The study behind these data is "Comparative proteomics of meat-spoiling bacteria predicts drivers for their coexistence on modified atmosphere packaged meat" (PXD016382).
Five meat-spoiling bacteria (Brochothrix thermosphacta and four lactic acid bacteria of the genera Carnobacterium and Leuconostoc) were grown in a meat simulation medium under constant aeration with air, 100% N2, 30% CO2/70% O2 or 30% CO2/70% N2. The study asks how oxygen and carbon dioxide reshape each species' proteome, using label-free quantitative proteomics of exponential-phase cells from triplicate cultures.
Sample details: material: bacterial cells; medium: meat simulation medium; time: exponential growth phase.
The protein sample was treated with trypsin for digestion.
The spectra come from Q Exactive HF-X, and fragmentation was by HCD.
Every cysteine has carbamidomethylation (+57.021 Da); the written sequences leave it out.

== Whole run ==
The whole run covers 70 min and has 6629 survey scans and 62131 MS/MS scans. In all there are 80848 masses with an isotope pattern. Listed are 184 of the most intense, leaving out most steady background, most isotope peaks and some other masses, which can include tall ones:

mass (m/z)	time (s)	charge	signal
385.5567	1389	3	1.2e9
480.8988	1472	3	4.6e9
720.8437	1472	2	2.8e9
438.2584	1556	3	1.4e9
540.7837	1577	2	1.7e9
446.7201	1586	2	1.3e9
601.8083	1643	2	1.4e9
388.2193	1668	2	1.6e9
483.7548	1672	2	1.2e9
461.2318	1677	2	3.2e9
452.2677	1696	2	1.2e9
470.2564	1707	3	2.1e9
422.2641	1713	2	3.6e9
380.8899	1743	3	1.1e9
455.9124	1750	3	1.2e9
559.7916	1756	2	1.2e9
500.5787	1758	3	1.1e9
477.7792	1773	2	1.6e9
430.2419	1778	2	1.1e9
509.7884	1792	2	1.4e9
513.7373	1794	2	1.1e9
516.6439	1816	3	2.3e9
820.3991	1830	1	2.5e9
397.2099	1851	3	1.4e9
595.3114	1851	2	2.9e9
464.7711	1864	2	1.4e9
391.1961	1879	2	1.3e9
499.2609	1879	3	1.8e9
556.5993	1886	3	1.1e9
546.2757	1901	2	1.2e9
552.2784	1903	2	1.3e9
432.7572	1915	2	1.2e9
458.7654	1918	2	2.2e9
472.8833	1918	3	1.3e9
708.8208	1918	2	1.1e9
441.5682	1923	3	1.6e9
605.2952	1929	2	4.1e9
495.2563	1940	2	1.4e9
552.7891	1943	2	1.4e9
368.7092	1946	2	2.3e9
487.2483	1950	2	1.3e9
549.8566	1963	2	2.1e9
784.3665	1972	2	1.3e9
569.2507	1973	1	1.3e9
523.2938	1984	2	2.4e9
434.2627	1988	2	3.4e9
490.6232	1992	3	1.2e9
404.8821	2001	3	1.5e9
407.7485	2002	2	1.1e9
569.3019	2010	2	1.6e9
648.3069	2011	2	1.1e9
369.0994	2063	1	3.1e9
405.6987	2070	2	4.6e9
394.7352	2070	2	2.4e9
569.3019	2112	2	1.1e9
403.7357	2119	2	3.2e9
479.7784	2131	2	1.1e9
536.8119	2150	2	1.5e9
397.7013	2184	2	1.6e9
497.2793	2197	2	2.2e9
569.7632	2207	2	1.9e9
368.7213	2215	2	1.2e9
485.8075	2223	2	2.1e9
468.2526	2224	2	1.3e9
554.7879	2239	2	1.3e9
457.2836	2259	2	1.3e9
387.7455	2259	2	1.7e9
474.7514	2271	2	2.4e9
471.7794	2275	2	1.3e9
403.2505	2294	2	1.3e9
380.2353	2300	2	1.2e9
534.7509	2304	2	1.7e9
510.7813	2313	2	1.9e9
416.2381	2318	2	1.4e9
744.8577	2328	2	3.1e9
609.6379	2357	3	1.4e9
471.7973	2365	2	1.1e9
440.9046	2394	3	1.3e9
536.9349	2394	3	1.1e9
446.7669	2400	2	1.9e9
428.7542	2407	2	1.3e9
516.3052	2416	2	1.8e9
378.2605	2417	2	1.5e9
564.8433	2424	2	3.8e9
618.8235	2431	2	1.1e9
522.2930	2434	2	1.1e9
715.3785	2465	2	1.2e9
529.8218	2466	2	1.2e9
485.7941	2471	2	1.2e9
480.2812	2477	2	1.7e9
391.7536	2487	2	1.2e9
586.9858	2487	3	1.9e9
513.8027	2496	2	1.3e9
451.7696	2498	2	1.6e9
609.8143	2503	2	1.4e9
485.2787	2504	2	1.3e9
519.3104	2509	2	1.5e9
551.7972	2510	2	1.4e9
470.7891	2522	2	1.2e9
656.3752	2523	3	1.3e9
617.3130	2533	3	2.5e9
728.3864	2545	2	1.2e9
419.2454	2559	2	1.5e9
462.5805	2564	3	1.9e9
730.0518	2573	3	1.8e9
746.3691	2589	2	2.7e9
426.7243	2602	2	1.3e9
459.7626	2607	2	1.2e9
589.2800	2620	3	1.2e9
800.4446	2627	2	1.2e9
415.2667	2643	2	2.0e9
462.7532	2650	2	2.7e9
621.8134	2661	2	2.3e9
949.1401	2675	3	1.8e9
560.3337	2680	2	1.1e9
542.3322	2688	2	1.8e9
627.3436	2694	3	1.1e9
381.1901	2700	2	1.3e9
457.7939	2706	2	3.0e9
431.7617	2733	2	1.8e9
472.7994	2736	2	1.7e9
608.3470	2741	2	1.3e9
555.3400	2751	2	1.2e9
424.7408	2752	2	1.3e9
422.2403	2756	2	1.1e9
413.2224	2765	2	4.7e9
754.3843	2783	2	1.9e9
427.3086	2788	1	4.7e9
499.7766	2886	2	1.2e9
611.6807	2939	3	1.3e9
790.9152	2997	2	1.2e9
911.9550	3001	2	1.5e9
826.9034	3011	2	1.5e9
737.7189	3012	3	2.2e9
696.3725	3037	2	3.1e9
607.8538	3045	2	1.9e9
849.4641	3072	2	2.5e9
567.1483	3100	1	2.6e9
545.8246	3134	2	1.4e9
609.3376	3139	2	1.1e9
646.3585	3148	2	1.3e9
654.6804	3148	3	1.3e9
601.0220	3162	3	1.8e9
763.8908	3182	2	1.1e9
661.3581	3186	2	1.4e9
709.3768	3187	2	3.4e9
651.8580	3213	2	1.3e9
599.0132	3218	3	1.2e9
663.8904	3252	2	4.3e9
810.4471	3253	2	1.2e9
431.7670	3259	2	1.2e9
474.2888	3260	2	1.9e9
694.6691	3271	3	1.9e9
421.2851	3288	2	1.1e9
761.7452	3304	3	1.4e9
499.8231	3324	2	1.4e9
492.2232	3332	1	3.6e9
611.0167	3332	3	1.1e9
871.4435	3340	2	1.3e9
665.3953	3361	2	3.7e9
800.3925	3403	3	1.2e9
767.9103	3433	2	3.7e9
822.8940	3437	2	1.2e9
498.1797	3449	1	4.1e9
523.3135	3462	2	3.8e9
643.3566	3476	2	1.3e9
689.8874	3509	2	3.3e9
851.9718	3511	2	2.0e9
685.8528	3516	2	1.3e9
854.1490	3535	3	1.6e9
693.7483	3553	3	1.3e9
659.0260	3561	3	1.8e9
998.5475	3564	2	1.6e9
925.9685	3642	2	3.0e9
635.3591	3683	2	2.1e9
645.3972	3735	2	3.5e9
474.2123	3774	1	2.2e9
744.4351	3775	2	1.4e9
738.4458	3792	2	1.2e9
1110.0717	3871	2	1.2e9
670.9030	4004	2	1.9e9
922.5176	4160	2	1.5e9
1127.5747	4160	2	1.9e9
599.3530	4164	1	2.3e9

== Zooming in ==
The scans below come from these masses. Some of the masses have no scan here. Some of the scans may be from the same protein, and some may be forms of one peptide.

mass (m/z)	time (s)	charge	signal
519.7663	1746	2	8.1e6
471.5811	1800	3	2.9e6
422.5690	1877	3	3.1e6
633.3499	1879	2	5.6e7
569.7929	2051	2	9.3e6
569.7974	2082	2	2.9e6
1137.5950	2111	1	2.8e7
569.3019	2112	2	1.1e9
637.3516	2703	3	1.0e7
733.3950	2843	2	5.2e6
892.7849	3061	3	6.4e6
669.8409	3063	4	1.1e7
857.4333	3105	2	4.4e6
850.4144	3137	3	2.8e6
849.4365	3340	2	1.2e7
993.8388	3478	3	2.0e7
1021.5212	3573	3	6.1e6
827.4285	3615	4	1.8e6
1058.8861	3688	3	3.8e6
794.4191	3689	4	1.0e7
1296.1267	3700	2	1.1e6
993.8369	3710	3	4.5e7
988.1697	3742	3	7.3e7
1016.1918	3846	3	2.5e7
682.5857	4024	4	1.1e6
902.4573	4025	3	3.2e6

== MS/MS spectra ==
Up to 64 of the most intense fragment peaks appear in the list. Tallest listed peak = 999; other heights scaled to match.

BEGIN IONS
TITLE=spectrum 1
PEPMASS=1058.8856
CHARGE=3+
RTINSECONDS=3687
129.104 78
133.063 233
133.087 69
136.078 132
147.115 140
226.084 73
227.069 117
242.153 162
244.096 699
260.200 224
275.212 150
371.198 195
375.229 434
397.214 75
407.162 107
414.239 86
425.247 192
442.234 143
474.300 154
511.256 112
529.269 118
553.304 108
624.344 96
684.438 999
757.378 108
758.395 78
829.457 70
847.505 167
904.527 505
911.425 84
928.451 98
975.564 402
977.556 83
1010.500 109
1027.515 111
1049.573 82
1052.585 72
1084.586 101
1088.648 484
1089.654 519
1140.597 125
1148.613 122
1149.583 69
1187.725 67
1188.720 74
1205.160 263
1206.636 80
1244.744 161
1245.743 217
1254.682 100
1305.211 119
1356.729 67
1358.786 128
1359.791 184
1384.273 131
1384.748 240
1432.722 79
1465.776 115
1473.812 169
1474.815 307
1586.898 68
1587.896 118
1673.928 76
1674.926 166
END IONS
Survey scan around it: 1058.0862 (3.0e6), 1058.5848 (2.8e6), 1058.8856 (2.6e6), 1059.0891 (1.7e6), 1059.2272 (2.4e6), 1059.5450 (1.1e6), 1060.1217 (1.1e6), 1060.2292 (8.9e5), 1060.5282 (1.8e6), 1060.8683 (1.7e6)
Sequence: DQYGTTVLQTMLLSNVLEDQYGSKVDKK via the M+1 peak (90%)
Source protein: Foldase protein PrsA (prsA, A0AAW9K2S6)
Fragment ions:
147.12: y1
275.21: y2
1052.59: y9
1084.59: y19++
1148.61: y20++
1205.16: y21++
1254.68: y22++
1305.21: y23++
1384.27: y25++
1465.78: y26++
244.10: b2
407.16: b3
129.10: y1-H2O
226.08: b2-H2O
227.07: b2-NH3
414.24: internal-LSNV
136.08: immonium Y

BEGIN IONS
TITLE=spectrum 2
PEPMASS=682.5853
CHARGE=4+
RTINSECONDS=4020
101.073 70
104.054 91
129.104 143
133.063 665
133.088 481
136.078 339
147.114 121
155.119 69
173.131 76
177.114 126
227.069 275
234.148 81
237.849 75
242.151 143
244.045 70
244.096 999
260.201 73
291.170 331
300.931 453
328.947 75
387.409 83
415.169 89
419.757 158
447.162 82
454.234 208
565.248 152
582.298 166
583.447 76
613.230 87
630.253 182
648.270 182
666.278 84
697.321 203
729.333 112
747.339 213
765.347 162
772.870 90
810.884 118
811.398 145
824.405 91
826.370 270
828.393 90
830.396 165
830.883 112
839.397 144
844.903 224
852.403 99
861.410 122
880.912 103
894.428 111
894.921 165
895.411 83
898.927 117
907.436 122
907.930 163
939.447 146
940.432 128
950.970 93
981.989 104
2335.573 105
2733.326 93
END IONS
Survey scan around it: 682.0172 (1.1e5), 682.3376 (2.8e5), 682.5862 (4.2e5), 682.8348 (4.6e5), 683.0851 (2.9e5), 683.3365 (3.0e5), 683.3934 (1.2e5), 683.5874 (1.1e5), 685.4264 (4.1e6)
Sequence: not identified

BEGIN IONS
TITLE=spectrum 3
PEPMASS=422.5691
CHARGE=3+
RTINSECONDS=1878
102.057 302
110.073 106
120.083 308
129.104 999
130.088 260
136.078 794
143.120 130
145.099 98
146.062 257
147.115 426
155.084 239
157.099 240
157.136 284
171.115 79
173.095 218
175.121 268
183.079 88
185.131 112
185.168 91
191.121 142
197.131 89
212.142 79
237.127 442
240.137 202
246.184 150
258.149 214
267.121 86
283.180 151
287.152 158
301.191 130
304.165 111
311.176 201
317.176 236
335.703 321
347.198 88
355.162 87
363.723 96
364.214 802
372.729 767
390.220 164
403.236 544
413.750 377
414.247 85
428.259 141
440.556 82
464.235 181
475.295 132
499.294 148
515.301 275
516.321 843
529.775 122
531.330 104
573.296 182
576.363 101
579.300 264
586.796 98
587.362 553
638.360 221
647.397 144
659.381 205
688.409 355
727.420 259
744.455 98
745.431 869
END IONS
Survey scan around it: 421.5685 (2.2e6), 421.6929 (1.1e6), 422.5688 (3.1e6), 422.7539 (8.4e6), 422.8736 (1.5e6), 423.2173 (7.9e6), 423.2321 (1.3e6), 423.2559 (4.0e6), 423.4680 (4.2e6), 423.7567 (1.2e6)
Sequence: KAVEAEYNTLK (90%)
Source protein: Foldase protein PrsA (prsA, A0AAW9K2S6)
Fragment ions:
147.12: y1
475.30: y4
638.36: y5
428.26: b4
499.29: b5
129.10: y1-H2O
130.09: y1-NH3
102.06: immonium E
136.08: immonium Y
Likely co-fragmented peptide: VGTAIVER/2 at m/z 422.75, with b2 157.10, y1 175.12, b3 258.15, y2 304.17, y3 403.24, y4 516.32, y5 587.36, y6 688.41, y7 745.43

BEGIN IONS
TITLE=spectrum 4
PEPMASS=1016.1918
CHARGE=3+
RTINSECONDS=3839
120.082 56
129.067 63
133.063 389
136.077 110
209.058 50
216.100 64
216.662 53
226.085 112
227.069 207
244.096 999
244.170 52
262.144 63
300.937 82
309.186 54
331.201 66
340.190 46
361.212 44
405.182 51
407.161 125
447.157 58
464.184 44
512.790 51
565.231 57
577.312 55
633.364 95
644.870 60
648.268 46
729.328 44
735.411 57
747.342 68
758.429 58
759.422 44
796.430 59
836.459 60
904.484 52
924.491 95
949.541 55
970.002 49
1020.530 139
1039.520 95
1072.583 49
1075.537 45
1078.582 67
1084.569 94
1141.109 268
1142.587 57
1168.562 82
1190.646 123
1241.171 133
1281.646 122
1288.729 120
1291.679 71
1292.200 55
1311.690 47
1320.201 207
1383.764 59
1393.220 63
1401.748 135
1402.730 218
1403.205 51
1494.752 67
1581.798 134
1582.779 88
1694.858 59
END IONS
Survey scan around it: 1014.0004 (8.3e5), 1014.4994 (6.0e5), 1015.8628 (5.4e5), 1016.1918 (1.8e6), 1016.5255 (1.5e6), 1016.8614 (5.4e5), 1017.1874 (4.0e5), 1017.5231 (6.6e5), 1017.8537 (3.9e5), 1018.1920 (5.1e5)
Sequence: DQYGTTVLQTMLLSNVLEDQYGSKVDK via the M+1 peak (99%)
Source protein: Foldase protein PrsA (prsA, A0AAW9K2S6)
Fragment ions:
262.14: y2
361.21: y3
633.36: y6
796.43: y7
924.49: y8
1039.52: y9
1168.56: y10
1281.65: y11
1494.75: y13
1581.80: y14
1694.86: y15
904.48: y16++
970.00: y17++
1020.53: y18++
1084.57: y19++
1141.11: y20++
1190.65: y21++
1241.17: y22++
1291.68: y23++
1320.20: y24++
1401.75: y25++
244.10: b2
407.16: b3
464.18: b4
565.23: b5
1311.69: y24-NH3++
1393.22: y25-NH3++
226.09: b2-H2O
227.07: b2-NH3
447.16: b4-NH3
648.27: b6-H2O
747.34: b7-H2O
216.10: a2
136.08: immonium Y

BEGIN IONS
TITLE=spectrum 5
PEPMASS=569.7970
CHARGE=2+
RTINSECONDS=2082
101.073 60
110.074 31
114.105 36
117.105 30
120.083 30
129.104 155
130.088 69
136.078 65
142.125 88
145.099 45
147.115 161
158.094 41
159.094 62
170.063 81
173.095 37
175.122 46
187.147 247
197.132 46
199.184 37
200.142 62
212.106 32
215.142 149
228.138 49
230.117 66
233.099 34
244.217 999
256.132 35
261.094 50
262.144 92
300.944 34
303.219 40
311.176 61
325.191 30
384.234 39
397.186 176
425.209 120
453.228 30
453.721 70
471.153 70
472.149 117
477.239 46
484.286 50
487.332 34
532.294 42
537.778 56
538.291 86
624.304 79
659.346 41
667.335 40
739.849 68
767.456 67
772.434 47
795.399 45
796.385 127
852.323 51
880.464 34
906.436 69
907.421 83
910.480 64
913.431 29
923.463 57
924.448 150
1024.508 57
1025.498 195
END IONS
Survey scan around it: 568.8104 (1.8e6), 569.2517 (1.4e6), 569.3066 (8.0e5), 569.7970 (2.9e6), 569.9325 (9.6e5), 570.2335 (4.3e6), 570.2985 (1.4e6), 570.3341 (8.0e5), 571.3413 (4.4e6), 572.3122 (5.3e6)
Sequence: ITQEQ(+0.98)LYDK (90%)
Source protein: Foldase protein PrsA (prsA, A0AAW9K2S6)
Fragment ions:
147.12: y1
262.14: y2
425.21: y3
538.29: y4
667.34: y5
796.39: y6
924.45: y7
1025.50: y8
215.14: b2
129.10: y1-H2O
130.09: y1-NH3
906.44: y7-H2O
907.42: y7-NH3
453.72: y7-H2O++
197.13: b2-H2O
325.19: b3-H2O
187.15: a2
101.07: immonium Q
136.08: immonium Y

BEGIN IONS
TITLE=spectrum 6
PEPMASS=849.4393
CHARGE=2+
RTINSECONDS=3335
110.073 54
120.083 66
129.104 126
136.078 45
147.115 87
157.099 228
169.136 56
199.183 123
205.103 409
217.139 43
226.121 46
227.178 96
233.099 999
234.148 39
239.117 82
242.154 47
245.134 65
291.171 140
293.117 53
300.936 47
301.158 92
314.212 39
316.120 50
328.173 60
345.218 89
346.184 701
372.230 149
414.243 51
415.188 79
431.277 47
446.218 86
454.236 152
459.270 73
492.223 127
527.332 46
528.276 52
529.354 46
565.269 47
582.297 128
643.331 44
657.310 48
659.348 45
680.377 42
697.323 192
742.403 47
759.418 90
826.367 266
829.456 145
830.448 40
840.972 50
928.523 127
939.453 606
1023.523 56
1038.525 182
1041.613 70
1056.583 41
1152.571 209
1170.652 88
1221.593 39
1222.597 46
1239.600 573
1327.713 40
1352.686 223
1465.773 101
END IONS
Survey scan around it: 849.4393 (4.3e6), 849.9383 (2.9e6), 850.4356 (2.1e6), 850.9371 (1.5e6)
Sequence: TMLLSNVLEDQYGSK (99%)
Source protein: Foldase protein PrsA (prsA, A0AAW9K2S6)
Fragment ions:
147.12: y1
234.15: y2
291.17: y3
454.24: y4
582.30: y5
697.32: y6
826.37: y7
939.45: y8
1038.53: y9
1152.57: y10
1239.60: y11
1352.69: y12
1465.77: y13
233.10: b2
346.18: b3
459.27: b4
759.42: b7
129.10: y1-H2O
565.27: y5-NH3
1221.59: y11-H2O
328.17: b3-H2O
205.10: a2
431.28: a4
199.18: internal-LL-CO
217.14: internal-ML-CO
227.18: internal-LL
245.13: internal-ML
314.21: internal-LLS
414.24: internal-LSNV
136.08: immonium Y
1222.60: y11-H2O M+1

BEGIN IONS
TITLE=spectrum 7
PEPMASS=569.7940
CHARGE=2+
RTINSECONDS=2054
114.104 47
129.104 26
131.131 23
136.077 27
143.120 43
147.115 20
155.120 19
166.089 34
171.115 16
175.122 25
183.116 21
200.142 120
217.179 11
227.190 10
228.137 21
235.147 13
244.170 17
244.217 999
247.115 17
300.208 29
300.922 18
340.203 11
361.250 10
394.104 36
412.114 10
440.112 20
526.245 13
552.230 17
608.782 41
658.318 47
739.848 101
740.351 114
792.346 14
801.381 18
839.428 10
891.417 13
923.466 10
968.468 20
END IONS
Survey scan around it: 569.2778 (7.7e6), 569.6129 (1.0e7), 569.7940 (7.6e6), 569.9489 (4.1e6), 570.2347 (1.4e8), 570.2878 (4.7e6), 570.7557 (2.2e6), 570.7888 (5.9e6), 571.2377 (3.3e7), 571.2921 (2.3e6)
Sequence: AVEAEYN(+0.98)TLK (65%); or another sequence or form (35%)
Source protein: Foldase protein PrsA (prsA, A0AAW9K2S6), if the peptide is right
Fragment ions:
147.12: y1
361.25: y3
839.43: y7
968.47: y8
171.12: b2
129.10: y1-H2O
143.12: a2
136.08: immonium Y

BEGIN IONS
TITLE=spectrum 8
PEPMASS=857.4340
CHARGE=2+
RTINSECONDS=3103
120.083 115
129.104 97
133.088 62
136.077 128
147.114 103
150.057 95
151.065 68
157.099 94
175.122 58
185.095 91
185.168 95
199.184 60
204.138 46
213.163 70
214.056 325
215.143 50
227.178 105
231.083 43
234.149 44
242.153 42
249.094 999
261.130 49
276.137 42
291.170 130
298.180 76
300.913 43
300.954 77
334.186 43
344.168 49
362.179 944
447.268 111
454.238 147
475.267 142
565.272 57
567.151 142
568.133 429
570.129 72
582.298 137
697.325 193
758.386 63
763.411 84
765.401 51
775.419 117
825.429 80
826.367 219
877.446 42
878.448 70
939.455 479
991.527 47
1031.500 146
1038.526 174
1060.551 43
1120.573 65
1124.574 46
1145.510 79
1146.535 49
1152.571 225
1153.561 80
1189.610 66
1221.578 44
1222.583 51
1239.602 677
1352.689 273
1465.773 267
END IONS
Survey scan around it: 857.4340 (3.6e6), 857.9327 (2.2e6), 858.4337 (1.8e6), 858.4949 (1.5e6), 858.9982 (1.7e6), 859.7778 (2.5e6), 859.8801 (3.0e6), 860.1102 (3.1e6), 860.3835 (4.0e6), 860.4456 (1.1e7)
Against scan 6, this peptide measures about 15.99 Da heavier. Recurring here: scan 6's y6, y7, y8, y9, y10, y11, y12 and y13. Shifted by that mass: scan 6's b2 to 249.09, b3 to 362.18, b4 to 475.27, b7 to 775.42.
Sequence: TM(+15.99)LLSNVLEDQYGSK (99%)
Source protein: Foldase protein PrsA (prsA, A0AAW9K2S6)
Fragment ions:
147.11: y1
234.15: y2
291.17: y3
454.24: y4
582.30: y5
697.33: y6
826.37: y7
939.46: y8
1038.53: y9
1152.57: y10
1239.60: y11
1352.69: y12
1465.77: y13
249.09: b2
362.18: b3
475.27: b4
775.42: b7
129.10: y1-H2O
565.27: y5-NH3
1222.58: y11-NH3
185.10: b2-CH4SO
231.08: b2-H2O
298.18: b3-CH4SO
344.17: b3-H2O
758.39: b7-NH3
334.19: a3
447.27: a4
825.43: precursor-CH4SO++
185.17: internal-VL-CO
199.18: internal-LL-CO
213.16: internal-VL
227.18: internal-LL
261.13: internal-M(+15.99)L
136.08: immonium Y

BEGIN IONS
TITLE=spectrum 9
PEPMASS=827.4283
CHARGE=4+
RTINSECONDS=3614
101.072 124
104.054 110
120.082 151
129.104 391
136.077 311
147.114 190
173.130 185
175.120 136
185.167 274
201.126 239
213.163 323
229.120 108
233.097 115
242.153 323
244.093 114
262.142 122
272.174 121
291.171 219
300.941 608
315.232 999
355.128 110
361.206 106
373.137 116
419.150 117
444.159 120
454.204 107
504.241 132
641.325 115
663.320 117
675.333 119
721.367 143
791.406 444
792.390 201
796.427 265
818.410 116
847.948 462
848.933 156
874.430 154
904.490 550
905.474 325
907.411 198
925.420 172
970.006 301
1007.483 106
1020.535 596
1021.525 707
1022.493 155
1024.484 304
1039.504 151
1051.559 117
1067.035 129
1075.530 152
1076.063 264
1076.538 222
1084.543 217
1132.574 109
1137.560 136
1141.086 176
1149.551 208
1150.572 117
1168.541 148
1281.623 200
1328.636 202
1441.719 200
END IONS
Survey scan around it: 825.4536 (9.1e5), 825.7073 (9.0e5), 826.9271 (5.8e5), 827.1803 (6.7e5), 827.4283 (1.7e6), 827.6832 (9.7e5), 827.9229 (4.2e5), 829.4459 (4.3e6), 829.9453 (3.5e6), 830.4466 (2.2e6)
Sequence: MKDQYGTTVLQTMLLSNVLEDQYGSKVDK via the M+2 peak (98%)
Source protein: Foldase protein PrsA (prsA, A0AAW9K2S6)
Fragment ions:
147.11: y1
262.14: y2
361.21: y3
796.43: y7
1039.50: y9
1168.54: y10
1281.62: y11
641.33: y11++
791.41: y14++
847.95: y15++
904.49: y16++
970.01: y17++
1020.54: y18++
1084.54: y19++
1141.09: y20++
925.42: b8
1024.48: b9
1137.56: b10
129.10: y1-H2O
1022.49: y9-NH3
1075.53: y19-H2O++
1076.06: y19-NH3++
1132.57: y20-NH3++
907.41: b8-H2O
454.20: b8-H2O++
504.24: b9-NH3++
675.33: b12-NH3++
173.13: internal-TV-CO
185.17: internal-VL-CO
201.13: internal-TV
213.16: internal-VL
233.10: internal-TM
242.15: internal-LQ
244.09: internal-DQ
355.13: internal-EDQ-H2O
373.14: internal-EDQ
101.07: immonium Q
104.05: immonium M
136.08: immonium Y

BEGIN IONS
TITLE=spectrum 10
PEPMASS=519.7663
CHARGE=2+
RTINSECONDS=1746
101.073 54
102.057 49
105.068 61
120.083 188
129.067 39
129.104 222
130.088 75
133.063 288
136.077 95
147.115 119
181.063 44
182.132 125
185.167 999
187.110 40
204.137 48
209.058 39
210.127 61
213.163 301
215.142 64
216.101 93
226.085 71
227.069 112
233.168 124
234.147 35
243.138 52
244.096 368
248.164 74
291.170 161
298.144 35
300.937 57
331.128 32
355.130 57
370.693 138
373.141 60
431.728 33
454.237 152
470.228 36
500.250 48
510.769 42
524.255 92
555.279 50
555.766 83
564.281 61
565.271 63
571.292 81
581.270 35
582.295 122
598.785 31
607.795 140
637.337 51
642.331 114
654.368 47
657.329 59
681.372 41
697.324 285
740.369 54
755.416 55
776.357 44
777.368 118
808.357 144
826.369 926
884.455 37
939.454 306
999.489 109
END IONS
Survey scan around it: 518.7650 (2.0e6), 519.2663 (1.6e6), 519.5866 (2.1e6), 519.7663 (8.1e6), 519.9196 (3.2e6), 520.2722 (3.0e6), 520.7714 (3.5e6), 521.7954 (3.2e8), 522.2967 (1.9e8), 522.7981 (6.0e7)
Relative to scan 6, this peptide measures about 659.35 Da lighter. Shared peaks include that scan's y1, y2, y3, y4, y5, y6, y7 and y8.
Sequence: VLEDQYGSK (99%)
Source protein: Foldase protein PrsA (prsA, A0AAW9K2S6)
Fragment ions:
147.12: y1
234.15: y2
291.17: y3
454.24: y4
582.30: y5
697.32: y6
826.37: y7
939.45: y8
470.23: y8++
213.16: b2
129.10: y1-H2O
130.09: y1-NH3
564.28: y5-H2O
565.27: y5-NH3
808.36: y7-H2O
185.17: a2
215.14: internal-LE-CO
216.10: internal-DQ-CO
243.14: internal-LE
244.10: internal-DQ
355.13: internal-EDQ-H2O
373.14: internal-EDQ
101.07: immonium Q
102.06: immonium E
136.08: immonium Y

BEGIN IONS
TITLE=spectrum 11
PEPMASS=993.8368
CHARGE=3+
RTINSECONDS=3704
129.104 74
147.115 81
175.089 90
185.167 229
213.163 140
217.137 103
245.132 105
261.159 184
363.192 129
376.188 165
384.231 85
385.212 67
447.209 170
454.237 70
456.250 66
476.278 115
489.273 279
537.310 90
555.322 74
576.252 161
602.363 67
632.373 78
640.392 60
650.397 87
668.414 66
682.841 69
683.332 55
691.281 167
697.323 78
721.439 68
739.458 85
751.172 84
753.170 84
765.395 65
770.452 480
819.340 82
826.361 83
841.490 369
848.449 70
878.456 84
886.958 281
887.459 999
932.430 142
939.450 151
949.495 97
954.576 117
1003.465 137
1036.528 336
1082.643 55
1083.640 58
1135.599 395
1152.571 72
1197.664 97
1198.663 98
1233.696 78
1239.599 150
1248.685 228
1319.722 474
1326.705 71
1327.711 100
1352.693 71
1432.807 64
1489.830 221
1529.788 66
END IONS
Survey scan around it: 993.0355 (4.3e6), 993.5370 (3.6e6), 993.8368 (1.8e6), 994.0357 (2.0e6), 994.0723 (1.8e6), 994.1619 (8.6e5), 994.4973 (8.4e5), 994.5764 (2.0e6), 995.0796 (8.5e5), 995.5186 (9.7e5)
Sequence: MKDQYGTTVLQTM(+15.99)LLSNVLEDQYGSK via the M+1 peak (70%); or M(+15.99)KDQYGTTVLQTMLLSNVLEDQYGSK via the M+1 peak (15%)
Localization is not certain.
Source protein: Foldase protein PrsA (prsA, A0AAW9K2S6)
Fragment ions, taking the likeliest candidate:
147.12: y1
454.24: y4
697.32: y6
826.36: y7
939.45: y8
1152.57: y10
1239.60: y11
1352.69: y12
129.10: y1-H2O

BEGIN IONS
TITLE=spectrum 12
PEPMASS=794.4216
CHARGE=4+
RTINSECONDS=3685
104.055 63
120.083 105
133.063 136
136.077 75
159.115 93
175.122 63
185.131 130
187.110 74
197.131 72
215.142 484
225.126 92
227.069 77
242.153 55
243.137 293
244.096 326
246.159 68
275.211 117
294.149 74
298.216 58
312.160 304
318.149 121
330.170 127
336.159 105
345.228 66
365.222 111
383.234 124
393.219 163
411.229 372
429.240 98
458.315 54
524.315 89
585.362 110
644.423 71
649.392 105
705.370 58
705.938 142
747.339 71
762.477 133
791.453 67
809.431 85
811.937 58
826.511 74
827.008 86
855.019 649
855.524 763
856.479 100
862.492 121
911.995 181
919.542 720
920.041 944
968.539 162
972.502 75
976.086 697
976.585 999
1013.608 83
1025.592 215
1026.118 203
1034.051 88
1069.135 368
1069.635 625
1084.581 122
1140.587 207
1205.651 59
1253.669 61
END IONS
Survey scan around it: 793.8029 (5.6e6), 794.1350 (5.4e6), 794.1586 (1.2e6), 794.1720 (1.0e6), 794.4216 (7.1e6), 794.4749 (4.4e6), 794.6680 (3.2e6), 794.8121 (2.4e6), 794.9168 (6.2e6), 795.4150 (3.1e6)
Sequence: DQYGTTVLQTMLLSNVLEDQYGSKVDKK via the M+1 peak (85%); or another sequence or form (15%)
Source protein: Foldase protein PrsA (prsA, A0AAW9K2S6)
Fragment ions:
275.21: y2
705.37: y12++
811.94: y14++
912.00: y16++
968.54: y17++
1034.05: y18++
1084.58: y19++
244.10: b2
187.11: y3-NH3++
227.07: b2-NH3
747.34: b7-H2O
104.06: immonium M
136.08: immonium Y

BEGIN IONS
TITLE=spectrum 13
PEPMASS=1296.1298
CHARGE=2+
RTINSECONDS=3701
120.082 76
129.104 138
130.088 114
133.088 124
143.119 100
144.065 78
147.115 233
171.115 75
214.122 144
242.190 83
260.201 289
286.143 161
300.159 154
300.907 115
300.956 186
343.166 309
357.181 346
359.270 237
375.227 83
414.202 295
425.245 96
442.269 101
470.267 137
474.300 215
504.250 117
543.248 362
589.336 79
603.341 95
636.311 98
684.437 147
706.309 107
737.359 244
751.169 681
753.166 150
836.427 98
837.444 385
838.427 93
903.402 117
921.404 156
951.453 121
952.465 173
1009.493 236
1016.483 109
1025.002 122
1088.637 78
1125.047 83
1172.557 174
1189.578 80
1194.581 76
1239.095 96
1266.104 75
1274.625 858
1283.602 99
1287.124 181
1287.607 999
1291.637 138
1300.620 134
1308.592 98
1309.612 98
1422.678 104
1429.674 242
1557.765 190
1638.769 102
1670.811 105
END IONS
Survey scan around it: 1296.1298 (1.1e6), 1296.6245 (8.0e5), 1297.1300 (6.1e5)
Sequence: (+43.01)-AVEAEYNTLKEQYGDSFEDVLK (90%)
Source protein: Foldase protein PrsA (prsA, A0AAW9K2S6)
Fragment ions:
147.12: y1
260.20: y2
359.27: y3
474.30: y4
603.34: y5
837.44: y7
952.47: y8
1009.49: y9
1172.56: y10
1300.62: y11
1429.67: y12
1557.77: y13
1025.00: y17++
1125.05: y19++
1189.58: y20++
1239.10: y21++
214.12: b2
343.17: b3
414.20: b4
543.25: b5
706.31: b6
921.40: b8
1291.64: b11
129.10: y1-H2O
130.09: y1-NH3
242.19: y2-H2O
1283.60: y11-NH3
903.40: b8-H2O
1016.48: b9-H2O
1274.63: b11-NH3
1287.12: precursor-H2O++
1287.61: precursor-NH3++
300.16: internal-VEA
120.08: immonium F

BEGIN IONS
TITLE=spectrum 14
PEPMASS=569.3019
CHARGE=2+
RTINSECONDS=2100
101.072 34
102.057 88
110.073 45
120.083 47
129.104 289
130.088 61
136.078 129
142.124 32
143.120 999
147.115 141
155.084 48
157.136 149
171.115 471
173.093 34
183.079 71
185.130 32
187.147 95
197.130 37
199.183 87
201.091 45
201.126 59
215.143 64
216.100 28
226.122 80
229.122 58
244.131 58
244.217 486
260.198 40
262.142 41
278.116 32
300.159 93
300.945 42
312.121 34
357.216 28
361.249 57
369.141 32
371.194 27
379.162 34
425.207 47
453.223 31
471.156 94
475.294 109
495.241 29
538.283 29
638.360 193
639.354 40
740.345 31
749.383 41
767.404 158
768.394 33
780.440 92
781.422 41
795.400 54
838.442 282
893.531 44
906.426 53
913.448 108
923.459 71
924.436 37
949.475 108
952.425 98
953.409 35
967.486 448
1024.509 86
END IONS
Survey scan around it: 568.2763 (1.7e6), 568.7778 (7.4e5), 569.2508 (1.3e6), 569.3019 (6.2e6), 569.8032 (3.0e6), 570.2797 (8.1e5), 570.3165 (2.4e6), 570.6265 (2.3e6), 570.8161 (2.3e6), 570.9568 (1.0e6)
Against scan 3, this peptide measures about 128.10 Da lighter. The peaks in common include scan 3's y1, y4 and y5. Shifted by that mass: scan 3's b4 to 300.16 (b3 here), b5 to 371.19 (b4 here).
Sequence: AVEAEYNTLK (99%)
Source protein: Foldase protein PrsA (prsA, A0AAW9K2S6)
Fragment ions:
147.12: y1
260.20: y2
361.25: y3
475.29: y4
638.36: y5
767.40: y6
838.44: y7
967.49: y8
171.12: b2
300.16: b3
371.19: b4
129.10: y1-H2O
130.09: y1-NH3
949.48: y8-H2O
143.12: a2
173.09: internal-EA-CO
183.08: internal-EA-H2O
187.15: internal-TL-CO
197.13: internal-TL-H2O
201.09: internal-EA
201.13: internal-VE-CO
215.14: internal-TL
216.10: internal-NT
229.12: internal-VE
278.12: internal-YN
102.06: immonium E
136.08: immonium Y

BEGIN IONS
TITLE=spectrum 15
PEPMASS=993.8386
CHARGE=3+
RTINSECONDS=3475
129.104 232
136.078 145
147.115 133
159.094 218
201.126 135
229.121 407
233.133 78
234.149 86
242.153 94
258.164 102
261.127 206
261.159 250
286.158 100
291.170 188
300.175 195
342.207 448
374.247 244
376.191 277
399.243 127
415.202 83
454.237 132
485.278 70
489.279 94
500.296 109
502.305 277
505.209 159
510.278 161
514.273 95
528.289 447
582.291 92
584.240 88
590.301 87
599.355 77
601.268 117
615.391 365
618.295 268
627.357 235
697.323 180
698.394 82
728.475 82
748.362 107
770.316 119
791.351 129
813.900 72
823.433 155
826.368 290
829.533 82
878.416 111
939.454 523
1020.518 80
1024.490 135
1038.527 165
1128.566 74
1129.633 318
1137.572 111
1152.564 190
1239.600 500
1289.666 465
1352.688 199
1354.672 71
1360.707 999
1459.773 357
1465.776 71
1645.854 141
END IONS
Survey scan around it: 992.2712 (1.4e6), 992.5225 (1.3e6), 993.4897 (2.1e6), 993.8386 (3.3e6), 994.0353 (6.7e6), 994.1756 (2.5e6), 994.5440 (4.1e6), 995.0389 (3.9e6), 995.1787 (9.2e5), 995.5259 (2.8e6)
Sequence: MKDQYGTTVLQTM(+15.99)LLSNVLEDQYGSK via the M+1 peak (99%)
Source protein: Foldase protein PrsA (prsA, A0AAW9K2S6)
Fragment ions:
147.12: y1
234.15: y2
291.17: y3
454.24: y4
582.29: y5
697.32: y6
826.37: y7
939.45: y8
1038.53: y9
1152.56: y10
1239.60: y11
1352.69: y12
1465.78: y13
1024.49: b9
1137.57: b10
813.90: b14++
1020.52: b18++
129.10: y1-H2O
748.36: b13-H2O++
342.21: internal-VLE
136.08: immonium Y

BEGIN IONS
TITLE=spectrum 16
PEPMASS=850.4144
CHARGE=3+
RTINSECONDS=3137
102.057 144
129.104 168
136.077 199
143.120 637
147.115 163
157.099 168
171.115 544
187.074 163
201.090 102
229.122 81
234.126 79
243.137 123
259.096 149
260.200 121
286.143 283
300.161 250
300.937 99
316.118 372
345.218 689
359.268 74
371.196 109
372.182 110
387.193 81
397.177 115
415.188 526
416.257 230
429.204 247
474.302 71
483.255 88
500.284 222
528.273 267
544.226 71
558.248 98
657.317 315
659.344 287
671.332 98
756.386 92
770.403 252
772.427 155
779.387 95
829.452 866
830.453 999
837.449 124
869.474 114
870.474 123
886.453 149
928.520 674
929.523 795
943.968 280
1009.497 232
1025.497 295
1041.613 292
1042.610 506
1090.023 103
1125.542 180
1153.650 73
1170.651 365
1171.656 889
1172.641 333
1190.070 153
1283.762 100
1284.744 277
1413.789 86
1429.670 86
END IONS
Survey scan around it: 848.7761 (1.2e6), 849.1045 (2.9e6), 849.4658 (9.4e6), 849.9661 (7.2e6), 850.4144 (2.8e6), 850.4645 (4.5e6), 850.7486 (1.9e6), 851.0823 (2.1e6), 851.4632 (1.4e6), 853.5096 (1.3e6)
Relative to scan 13, this peptide measures about 42.02 Da lighter. Shared peaks include that scan's y1, y2, y3, y4, y7, y9 and y12.
Sequence: AVEAEYN(+0.98)TLKEQYGDSFEDVLK (99%)
Source protein: Foldase protein PrsA (prsA, A0AAW9K2S6)
Fragment ions:
147.12: y1
260.20: y2
359.27: y3
474.30: y4
837.45: y7
1009.50: y9
1429.67: y12
779.39: y13++
886.45: y15++
943.97: y16++
1025.50: y17++
1090.02: y18++
1125.54: y19++
1190.07: y20++
171.12: b2
300.16: b3
371.20: b4
129.10: y1-H2O
143.12: a2
429.20: internal-VEAE
102.06: immonium E
136.08: immonium Y

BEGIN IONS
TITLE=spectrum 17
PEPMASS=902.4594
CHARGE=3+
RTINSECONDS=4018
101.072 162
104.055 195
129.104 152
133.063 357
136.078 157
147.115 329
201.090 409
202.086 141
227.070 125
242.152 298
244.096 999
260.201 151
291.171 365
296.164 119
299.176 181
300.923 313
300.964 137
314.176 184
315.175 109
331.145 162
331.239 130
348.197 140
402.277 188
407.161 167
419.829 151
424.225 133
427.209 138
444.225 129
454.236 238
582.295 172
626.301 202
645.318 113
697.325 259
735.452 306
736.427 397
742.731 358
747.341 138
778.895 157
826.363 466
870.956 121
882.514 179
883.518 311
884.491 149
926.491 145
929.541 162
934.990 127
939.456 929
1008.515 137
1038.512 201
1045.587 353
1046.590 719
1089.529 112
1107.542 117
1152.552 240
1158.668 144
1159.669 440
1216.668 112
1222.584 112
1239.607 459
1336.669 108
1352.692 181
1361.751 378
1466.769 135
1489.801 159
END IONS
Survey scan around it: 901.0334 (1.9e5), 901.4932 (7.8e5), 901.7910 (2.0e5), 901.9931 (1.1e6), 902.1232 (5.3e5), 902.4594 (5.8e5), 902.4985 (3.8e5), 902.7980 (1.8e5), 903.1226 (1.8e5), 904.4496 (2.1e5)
Sequence: DQYGTTVLQTMLLSNVLEDQYGSK via the M+2 peak (99%)
Source protein: Foldase protein PrsA (prsA, A0AAW9K2S6)
Fragment ions:
147.12: y1
291.17: y3
454.24: y4
582.30: y5
697.33: y6
826.36: y7
939.46: y8
1038.51: y9
1152.55: y10
1239.61: y11
1352.69: y12
244.10: b2
407.16: b3
1107.54: b10
129.10: y1-H2O
1222.58: y11-NH3
227.07: b2-NH3
747.34: b7-H2O
1089.53: b10-H2O
101.07: immonium Q
104.06: immonium M
136.08: immonium Y

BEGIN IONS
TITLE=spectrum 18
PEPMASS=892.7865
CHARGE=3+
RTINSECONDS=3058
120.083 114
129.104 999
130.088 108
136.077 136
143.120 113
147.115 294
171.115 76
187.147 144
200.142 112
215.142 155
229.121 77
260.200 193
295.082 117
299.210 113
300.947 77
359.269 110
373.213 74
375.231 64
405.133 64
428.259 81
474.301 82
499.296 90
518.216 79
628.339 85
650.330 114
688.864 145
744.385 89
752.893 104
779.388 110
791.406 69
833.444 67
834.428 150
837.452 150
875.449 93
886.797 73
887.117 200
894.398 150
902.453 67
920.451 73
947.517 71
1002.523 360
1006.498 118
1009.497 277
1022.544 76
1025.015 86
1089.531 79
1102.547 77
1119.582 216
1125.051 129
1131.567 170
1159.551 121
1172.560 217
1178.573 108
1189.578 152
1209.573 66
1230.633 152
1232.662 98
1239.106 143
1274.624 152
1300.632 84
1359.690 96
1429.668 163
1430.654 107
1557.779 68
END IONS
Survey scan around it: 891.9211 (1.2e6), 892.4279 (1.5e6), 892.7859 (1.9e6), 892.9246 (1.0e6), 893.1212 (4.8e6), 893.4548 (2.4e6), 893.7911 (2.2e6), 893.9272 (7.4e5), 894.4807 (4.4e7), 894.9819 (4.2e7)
Against scan 3, this peptide measures about 1410.65 Da heavier. Shared peaks include that scan's b4, b5 and y1.
Sequence: KAVEAEYNTLKEQYGDSFEDVLK (99%)
Source protein: Foldase protein PrsA (prsA, A0AAW9K2S6)
Fragment ions:
147.12: y1
260.20: y2
359.27: y3
474.30: y4
837.45: y7
1009.50: y9
1172.56: y10
1300.63: y11
1429.67: y12
779.39: y13++
1025.02: y17++
1089.53: y18++
1125.05: y19++
1189.58: y20++
1239.11: y21++
1274.62: y22++
200.14: b2
299.21: b3
428.26: b4
499.30: b5
628.34: b6
791.41: b7
1006.50: b9
1119.58: b10
688.86: b12++
752.89: b13++
834.43: b14++
920.45: b16++
1159.55: b20++
129.10: y1-H2O
130.09: y1-NH3
1102.55: b10-NH3
1359.69: b12-NH3
744.39: b13-NH3++
887.12: precursor-NH3+++
143.12: internal-AV-CO
171.12: internal-AV
187.15: internal-TL-CO
215.14: internal-TL
229.12: internal-VE
120.08: immonium F
136.08: immonium Y

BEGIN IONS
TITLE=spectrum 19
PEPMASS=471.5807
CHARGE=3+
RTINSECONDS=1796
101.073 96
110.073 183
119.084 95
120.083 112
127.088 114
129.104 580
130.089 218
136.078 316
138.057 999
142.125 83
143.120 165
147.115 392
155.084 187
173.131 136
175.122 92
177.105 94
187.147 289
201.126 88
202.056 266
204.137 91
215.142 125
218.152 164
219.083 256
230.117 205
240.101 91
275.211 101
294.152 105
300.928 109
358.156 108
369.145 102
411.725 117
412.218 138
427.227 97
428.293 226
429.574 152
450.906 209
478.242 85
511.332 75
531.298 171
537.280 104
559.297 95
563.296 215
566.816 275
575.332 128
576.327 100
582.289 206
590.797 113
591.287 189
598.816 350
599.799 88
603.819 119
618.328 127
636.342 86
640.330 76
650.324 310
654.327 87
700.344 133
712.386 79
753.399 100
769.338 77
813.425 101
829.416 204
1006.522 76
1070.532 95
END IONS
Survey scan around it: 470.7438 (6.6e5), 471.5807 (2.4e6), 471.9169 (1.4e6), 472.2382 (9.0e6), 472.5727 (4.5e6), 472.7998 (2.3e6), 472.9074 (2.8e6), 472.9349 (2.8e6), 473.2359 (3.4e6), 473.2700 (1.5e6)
Compared with scan 5, this peptide measures about 274.14 Da heavier. Recurring here: that scan's b2 and y1. Shifted by that mass: scan 5's y6 to 1070.53 (y8 here).
Sequence: ITQEQLYDKM(+15.99)K (99%)
Source protein: Foldase protein PrsA (prsA, A0AAW9K2S6)
Fragment ions:
147.12: y1
294.15: y2
537.28: y4
700.34: y5
813.43: y6
1070.53: y8
599.80: y9++
650.32: y10++
215.14: b2
129.10: y1-H2O
130.09: y1-NH3
636.34: y5-CH4SO
590.80: y9-H2O++
591.29: y9-NH3++
618.33: y10-CH4SO++
187.15: a2
101.07: immonium Q
136.08: immonium Y

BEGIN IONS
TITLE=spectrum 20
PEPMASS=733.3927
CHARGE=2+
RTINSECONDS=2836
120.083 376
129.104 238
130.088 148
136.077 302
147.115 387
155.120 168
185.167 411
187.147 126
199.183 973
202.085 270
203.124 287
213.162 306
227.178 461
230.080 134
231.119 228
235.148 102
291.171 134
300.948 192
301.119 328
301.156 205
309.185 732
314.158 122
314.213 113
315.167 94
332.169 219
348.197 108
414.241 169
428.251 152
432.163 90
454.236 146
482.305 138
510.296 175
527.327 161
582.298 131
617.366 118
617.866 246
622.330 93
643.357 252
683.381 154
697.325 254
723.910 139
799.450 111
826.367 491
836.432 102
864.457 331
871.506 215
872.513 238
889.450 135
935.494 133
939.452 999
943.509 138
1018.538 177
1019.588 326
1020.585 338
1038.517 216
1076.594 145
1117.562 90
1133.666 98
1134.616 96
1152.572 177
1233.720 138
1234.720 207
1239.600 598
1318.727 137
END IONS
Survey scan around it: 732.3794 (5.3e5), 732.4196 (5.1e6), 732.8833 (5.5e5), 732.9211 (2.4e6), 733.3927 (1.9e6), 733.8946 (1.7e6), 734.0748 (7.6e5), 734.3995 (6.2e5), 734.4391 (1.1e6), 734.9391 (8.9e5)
Compared with scan 6, this peptide measures about 232.09 Da lighter. The peaks in common include that scan's y4, y5, y6, y7, y8, y9, y10 and y11. Shifted by that mass: that scan's b4 to 227.18 (b2 here), b7 to 527.33 (b5 here).
Sequence: LLSNVLEDQYGSK (99%)
Source protein: Foldase protein PrsA (prsA, A0AAW9K2S6)
Fragment ions:
147.12: y1
291.17: y3
454.24: y4
582.30: y5
697.33: y6
826.37: y7
939.45: y8
1038.52: y9
1152.57: y10
1239.60: y11
227.18: b2
314.21: b3
428.25: b4
527.33: b5
129.10: y1-H2O
130.09: y1-NH3
510.30: b5-NH3
199.18: a2
301.16: internal-SNV
414.24: internal-LSNV
136.08: immonium Y

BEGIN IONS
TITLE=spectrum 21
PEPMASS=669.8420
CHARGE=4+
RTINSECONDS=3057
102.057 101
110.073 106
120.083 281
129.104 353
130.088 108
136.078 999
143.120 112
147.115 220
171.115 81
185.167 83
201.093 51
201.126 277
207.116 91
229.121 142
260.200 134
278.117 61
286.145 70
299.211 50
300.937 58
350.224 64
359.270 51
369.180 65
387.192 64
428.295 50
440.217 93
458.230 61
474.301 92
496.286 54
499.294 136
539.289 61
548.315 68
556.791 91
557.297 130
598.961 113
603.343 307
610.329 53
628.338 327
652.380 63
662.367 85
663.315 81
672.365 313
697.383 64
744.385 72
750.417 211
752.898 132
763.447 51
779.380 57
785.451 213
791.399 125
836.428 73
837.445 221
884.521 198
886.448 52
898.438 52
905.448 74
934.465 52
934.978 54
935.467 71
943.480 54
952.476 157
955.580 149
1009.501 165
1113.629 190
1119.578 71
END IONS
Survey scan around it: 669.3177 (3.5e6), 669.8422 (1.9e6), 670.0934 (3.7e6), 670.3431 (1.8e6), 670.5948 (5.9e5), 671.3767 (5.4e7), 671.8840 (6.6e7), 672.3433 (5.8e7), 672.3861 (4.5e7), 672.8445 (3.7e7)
Same neutral mass as scan 18, at another charge and at about the same time. Recurring here: that scan's b13++, y1, y2, y3, y4, y7, y9 and y13++.
Sequence: KAVEAEYNTLKEQYGDSFEDVLK (99%)
Source protein: Foldase protein PrsA (prsA, A0AAW9K2S6)
Fragment ions:
147.12: y1
260.20: y2
359.27: y3
474.30: y4
603.34: y5
750.42: y6
837.45: y7
952.48: y8
1009.50: y9
779.38: y13++
886.45: y15++
943.48: y16++
299.21: b3
499.29: b5
628.34: b6
791.40: b7
905.45: b8
1119.58: b10
752.90: b13++
129.10: y1-H2O
130.09: y1-NH3
934.47: y8-H2O
934.98: y16-NH3++
610.33: b6-H2O
387.19: b7-H2O++
744.39: b13-NH3++
143.12: internal-AV-CO
171.12: internal-AV
201.13: internal-VE-CO
229.12: internal-VE
278.12: internal-YN
102.06: immonium E
120.08: immonium F
136.08: immonium Y

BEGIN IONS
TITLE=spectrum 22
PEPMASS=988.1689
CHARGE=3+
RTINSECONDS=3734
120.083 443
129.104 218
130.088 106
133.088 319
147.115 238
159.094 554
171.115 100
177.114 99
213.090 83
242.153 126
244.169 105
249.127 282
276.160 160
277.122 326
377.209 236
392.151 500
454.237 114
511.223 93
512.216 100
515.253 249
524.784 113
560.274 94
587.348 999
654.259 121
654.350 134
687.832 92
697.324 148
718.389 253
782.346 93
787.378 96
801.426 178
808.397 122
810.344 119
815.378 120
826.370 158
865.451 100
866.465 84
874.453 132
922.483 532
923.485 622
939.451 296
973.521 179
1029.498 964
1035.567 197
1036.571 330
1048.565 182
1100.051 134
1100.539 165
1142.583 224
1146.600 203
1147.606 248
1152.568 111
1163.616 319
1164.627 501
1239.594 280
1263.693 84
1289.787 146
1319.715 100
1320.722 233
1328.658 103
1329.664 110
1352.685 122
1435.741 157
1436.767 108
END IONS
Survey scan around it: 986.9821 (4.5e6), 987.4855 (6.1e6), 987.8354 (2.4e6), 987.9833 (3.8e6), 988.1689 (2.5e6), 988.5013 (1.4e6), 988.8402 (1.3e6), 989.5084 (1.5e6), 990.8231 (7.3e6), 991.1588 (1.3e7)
Relative to scan 6, the neutral mass is about 1264.62 Da heavier. Recurring here: scan 6's y1, y4, y6, y7, y8, y10, y11 and y12.
Sequence: MKDQYGTTVLQTMLLSNVLEDQYGSK (90%)
Source protein: Foldase protein PrsA (prsA, A0AAW9K2S6)
Fragment ions:
147.12: y1
454.24: y4
697.32: y6
826.37: y7
939.45: y8
1152.57: y10
1239.59: y11
1352.69: y12
129.10: y1-H2O
130.09: y1-NH3

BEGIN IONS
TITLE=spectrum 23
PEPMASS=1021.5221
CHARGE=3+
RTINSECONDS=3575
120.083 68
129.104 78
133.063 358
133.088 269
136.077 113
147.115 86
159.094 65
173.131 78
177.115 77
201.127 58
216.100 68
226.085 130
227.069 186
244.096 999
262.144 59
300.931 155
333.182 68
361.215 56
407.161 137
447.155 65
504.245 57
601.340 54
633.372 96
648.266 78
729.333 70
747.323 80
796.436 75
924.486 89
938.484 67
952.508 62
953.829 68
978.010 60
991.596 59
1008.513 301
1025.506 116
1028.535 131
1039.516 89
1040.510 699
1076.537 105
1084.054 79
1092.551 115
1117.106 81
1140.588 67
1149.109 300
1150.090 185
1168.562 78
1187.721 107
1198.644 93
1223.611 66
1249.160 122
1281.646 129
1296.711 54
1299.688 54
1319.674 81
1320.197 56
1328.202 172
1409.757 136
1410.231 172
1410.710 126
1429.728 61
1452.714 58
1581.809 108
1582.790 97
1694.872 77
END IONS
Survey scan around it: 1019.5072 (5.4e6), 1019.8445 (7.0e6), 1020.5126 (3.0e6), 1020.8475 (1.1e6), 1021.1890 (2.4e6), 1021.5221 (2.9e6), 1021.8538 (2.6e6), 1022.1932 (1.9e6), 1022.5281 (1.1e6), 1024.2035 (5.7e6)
Sequence: DQYGTTVLQTM(+15.99)LLSNVLEDQYGSKVDK via the M+1 peak (99%)
Source protein: Foldase protein PrsA (prsA, A0AAW9K2S6)
Fragment ions:
147.12: y1
262.14: y2
361.22: y3
633.37: y6
796.44: y7
924.49: y8
1039.52: y9
1168.56: y10
1281.65: y11
1581.81: y14
1694.87: y15
978.01: y17++
1028.54: y18++
1092.55: y19++
1149.11: y20++
1198.64: y21++
1249.16: y22++
1299.69: y23++
1328.20: y24++
1409.76: y25++
244.10: b2
407.16: b3
129.10: y1-H2O
1084.05: y19-NH3++
1117.11: y20-CH4SO++
1140.59: y20-NH3++
1319.67: y24-NH3++
226.09: b2-H2O
227.07: b2-NH3
447.16: b4-NH3
648.27: b6-H2O
216.10: a2
173.13: internal-TV-CO
201.13: internal-TV
136.08: immonium Y

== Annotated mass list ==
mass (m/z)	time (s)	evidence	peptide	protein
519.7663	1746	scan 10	VLEDQYGSK	prsA
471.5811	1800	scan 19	ITQEQLYDKM(+15.99)K	prsA
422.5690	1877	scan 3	KAVEAEYNTLK	prsA
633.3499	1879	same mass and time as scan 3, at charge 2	KAVEAEYNTLK	prsA
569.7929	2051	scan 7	AVEAEYN(+0.98)TLK (uncertain)	prsA, if the peptide is right
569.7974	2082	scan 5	ITQEQ(+0.98)LYDK	prsA
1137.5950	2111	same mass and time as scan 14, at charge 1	AVEAEYNTLK	prsA
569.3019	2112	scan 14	AVEAEYNTLK	prsA
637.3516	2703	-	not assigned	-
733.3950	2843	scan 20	LLSNVLEDQYGSK	prsA
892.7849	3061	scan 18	KAVEAEYNTLKEQYGDSFEDVLK	prsA
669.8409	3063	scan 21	KAVEAEYNTLKEQYGDSFEDVLK	prsA
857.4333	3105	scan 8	TM(+15.99)LLSNVLEDQYGSK	prsA
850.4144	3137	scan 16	AVEAEYN(+0.98)TLKEQYGDSFEDVLK	prsA
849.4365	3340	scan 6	TMLLSNVLEDQYGSK	prsA
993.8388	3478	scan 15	MKDQYGTTVLQTM(+15.99)LLSNVLEDQYGSK via the M+1 peak	prsA
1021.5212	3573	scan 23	DQYGTTVLQTM(+15.99)LLSNVLEDQYGSKVDK via the M+1 peak	prsA
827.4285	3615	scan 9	MKDQYGTTVLQTMLLSNVLEDQYGSKVDK via the M+2 peak	prsA
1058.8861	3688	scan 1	DQYGTTVLQTMLLSNVLEDQYGSKVDKK via the M+1 peak	prsA
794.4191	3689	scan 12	DQYGTTVLQTMLLSNVLEDQYGSKVDKK via the M+1 peak	prsA
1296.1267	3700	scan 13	(+43.01)-AVEAEYNTLKEQYGDSFEDVLK	prsA
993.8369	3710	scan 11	MKDQYGTTVLQTM(+15.99)LLSNVLEDQYGSK via the M+1 peak (site uncertain)	prsA
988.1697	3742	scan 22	MKDQYGTTVLQTMLLSNVLEDQYGSK	prsA
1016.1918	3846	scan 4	DQYGTTVLQTMLLSNVLEDQYGSKVDK via the M+1 peak	prsA
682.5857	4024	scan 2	not assigned	-
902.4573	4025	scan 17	DQYGTTVLQTMLLSNVLEDQYGSK via the M+2 peak	prsA

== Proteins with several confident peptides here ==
- Scans 1, 3, 4, 5, 6, 8, 9, 10, 11, 12, 13, 14, 15, 16, 17, 18, 19, 20, 21, 22 and 23: 14 peptides of Foldase protein PrsA (prsA, A0AAW9K2S6). These scans cover residues 35-95 of its 299 residues. Scan 7 may belong here too.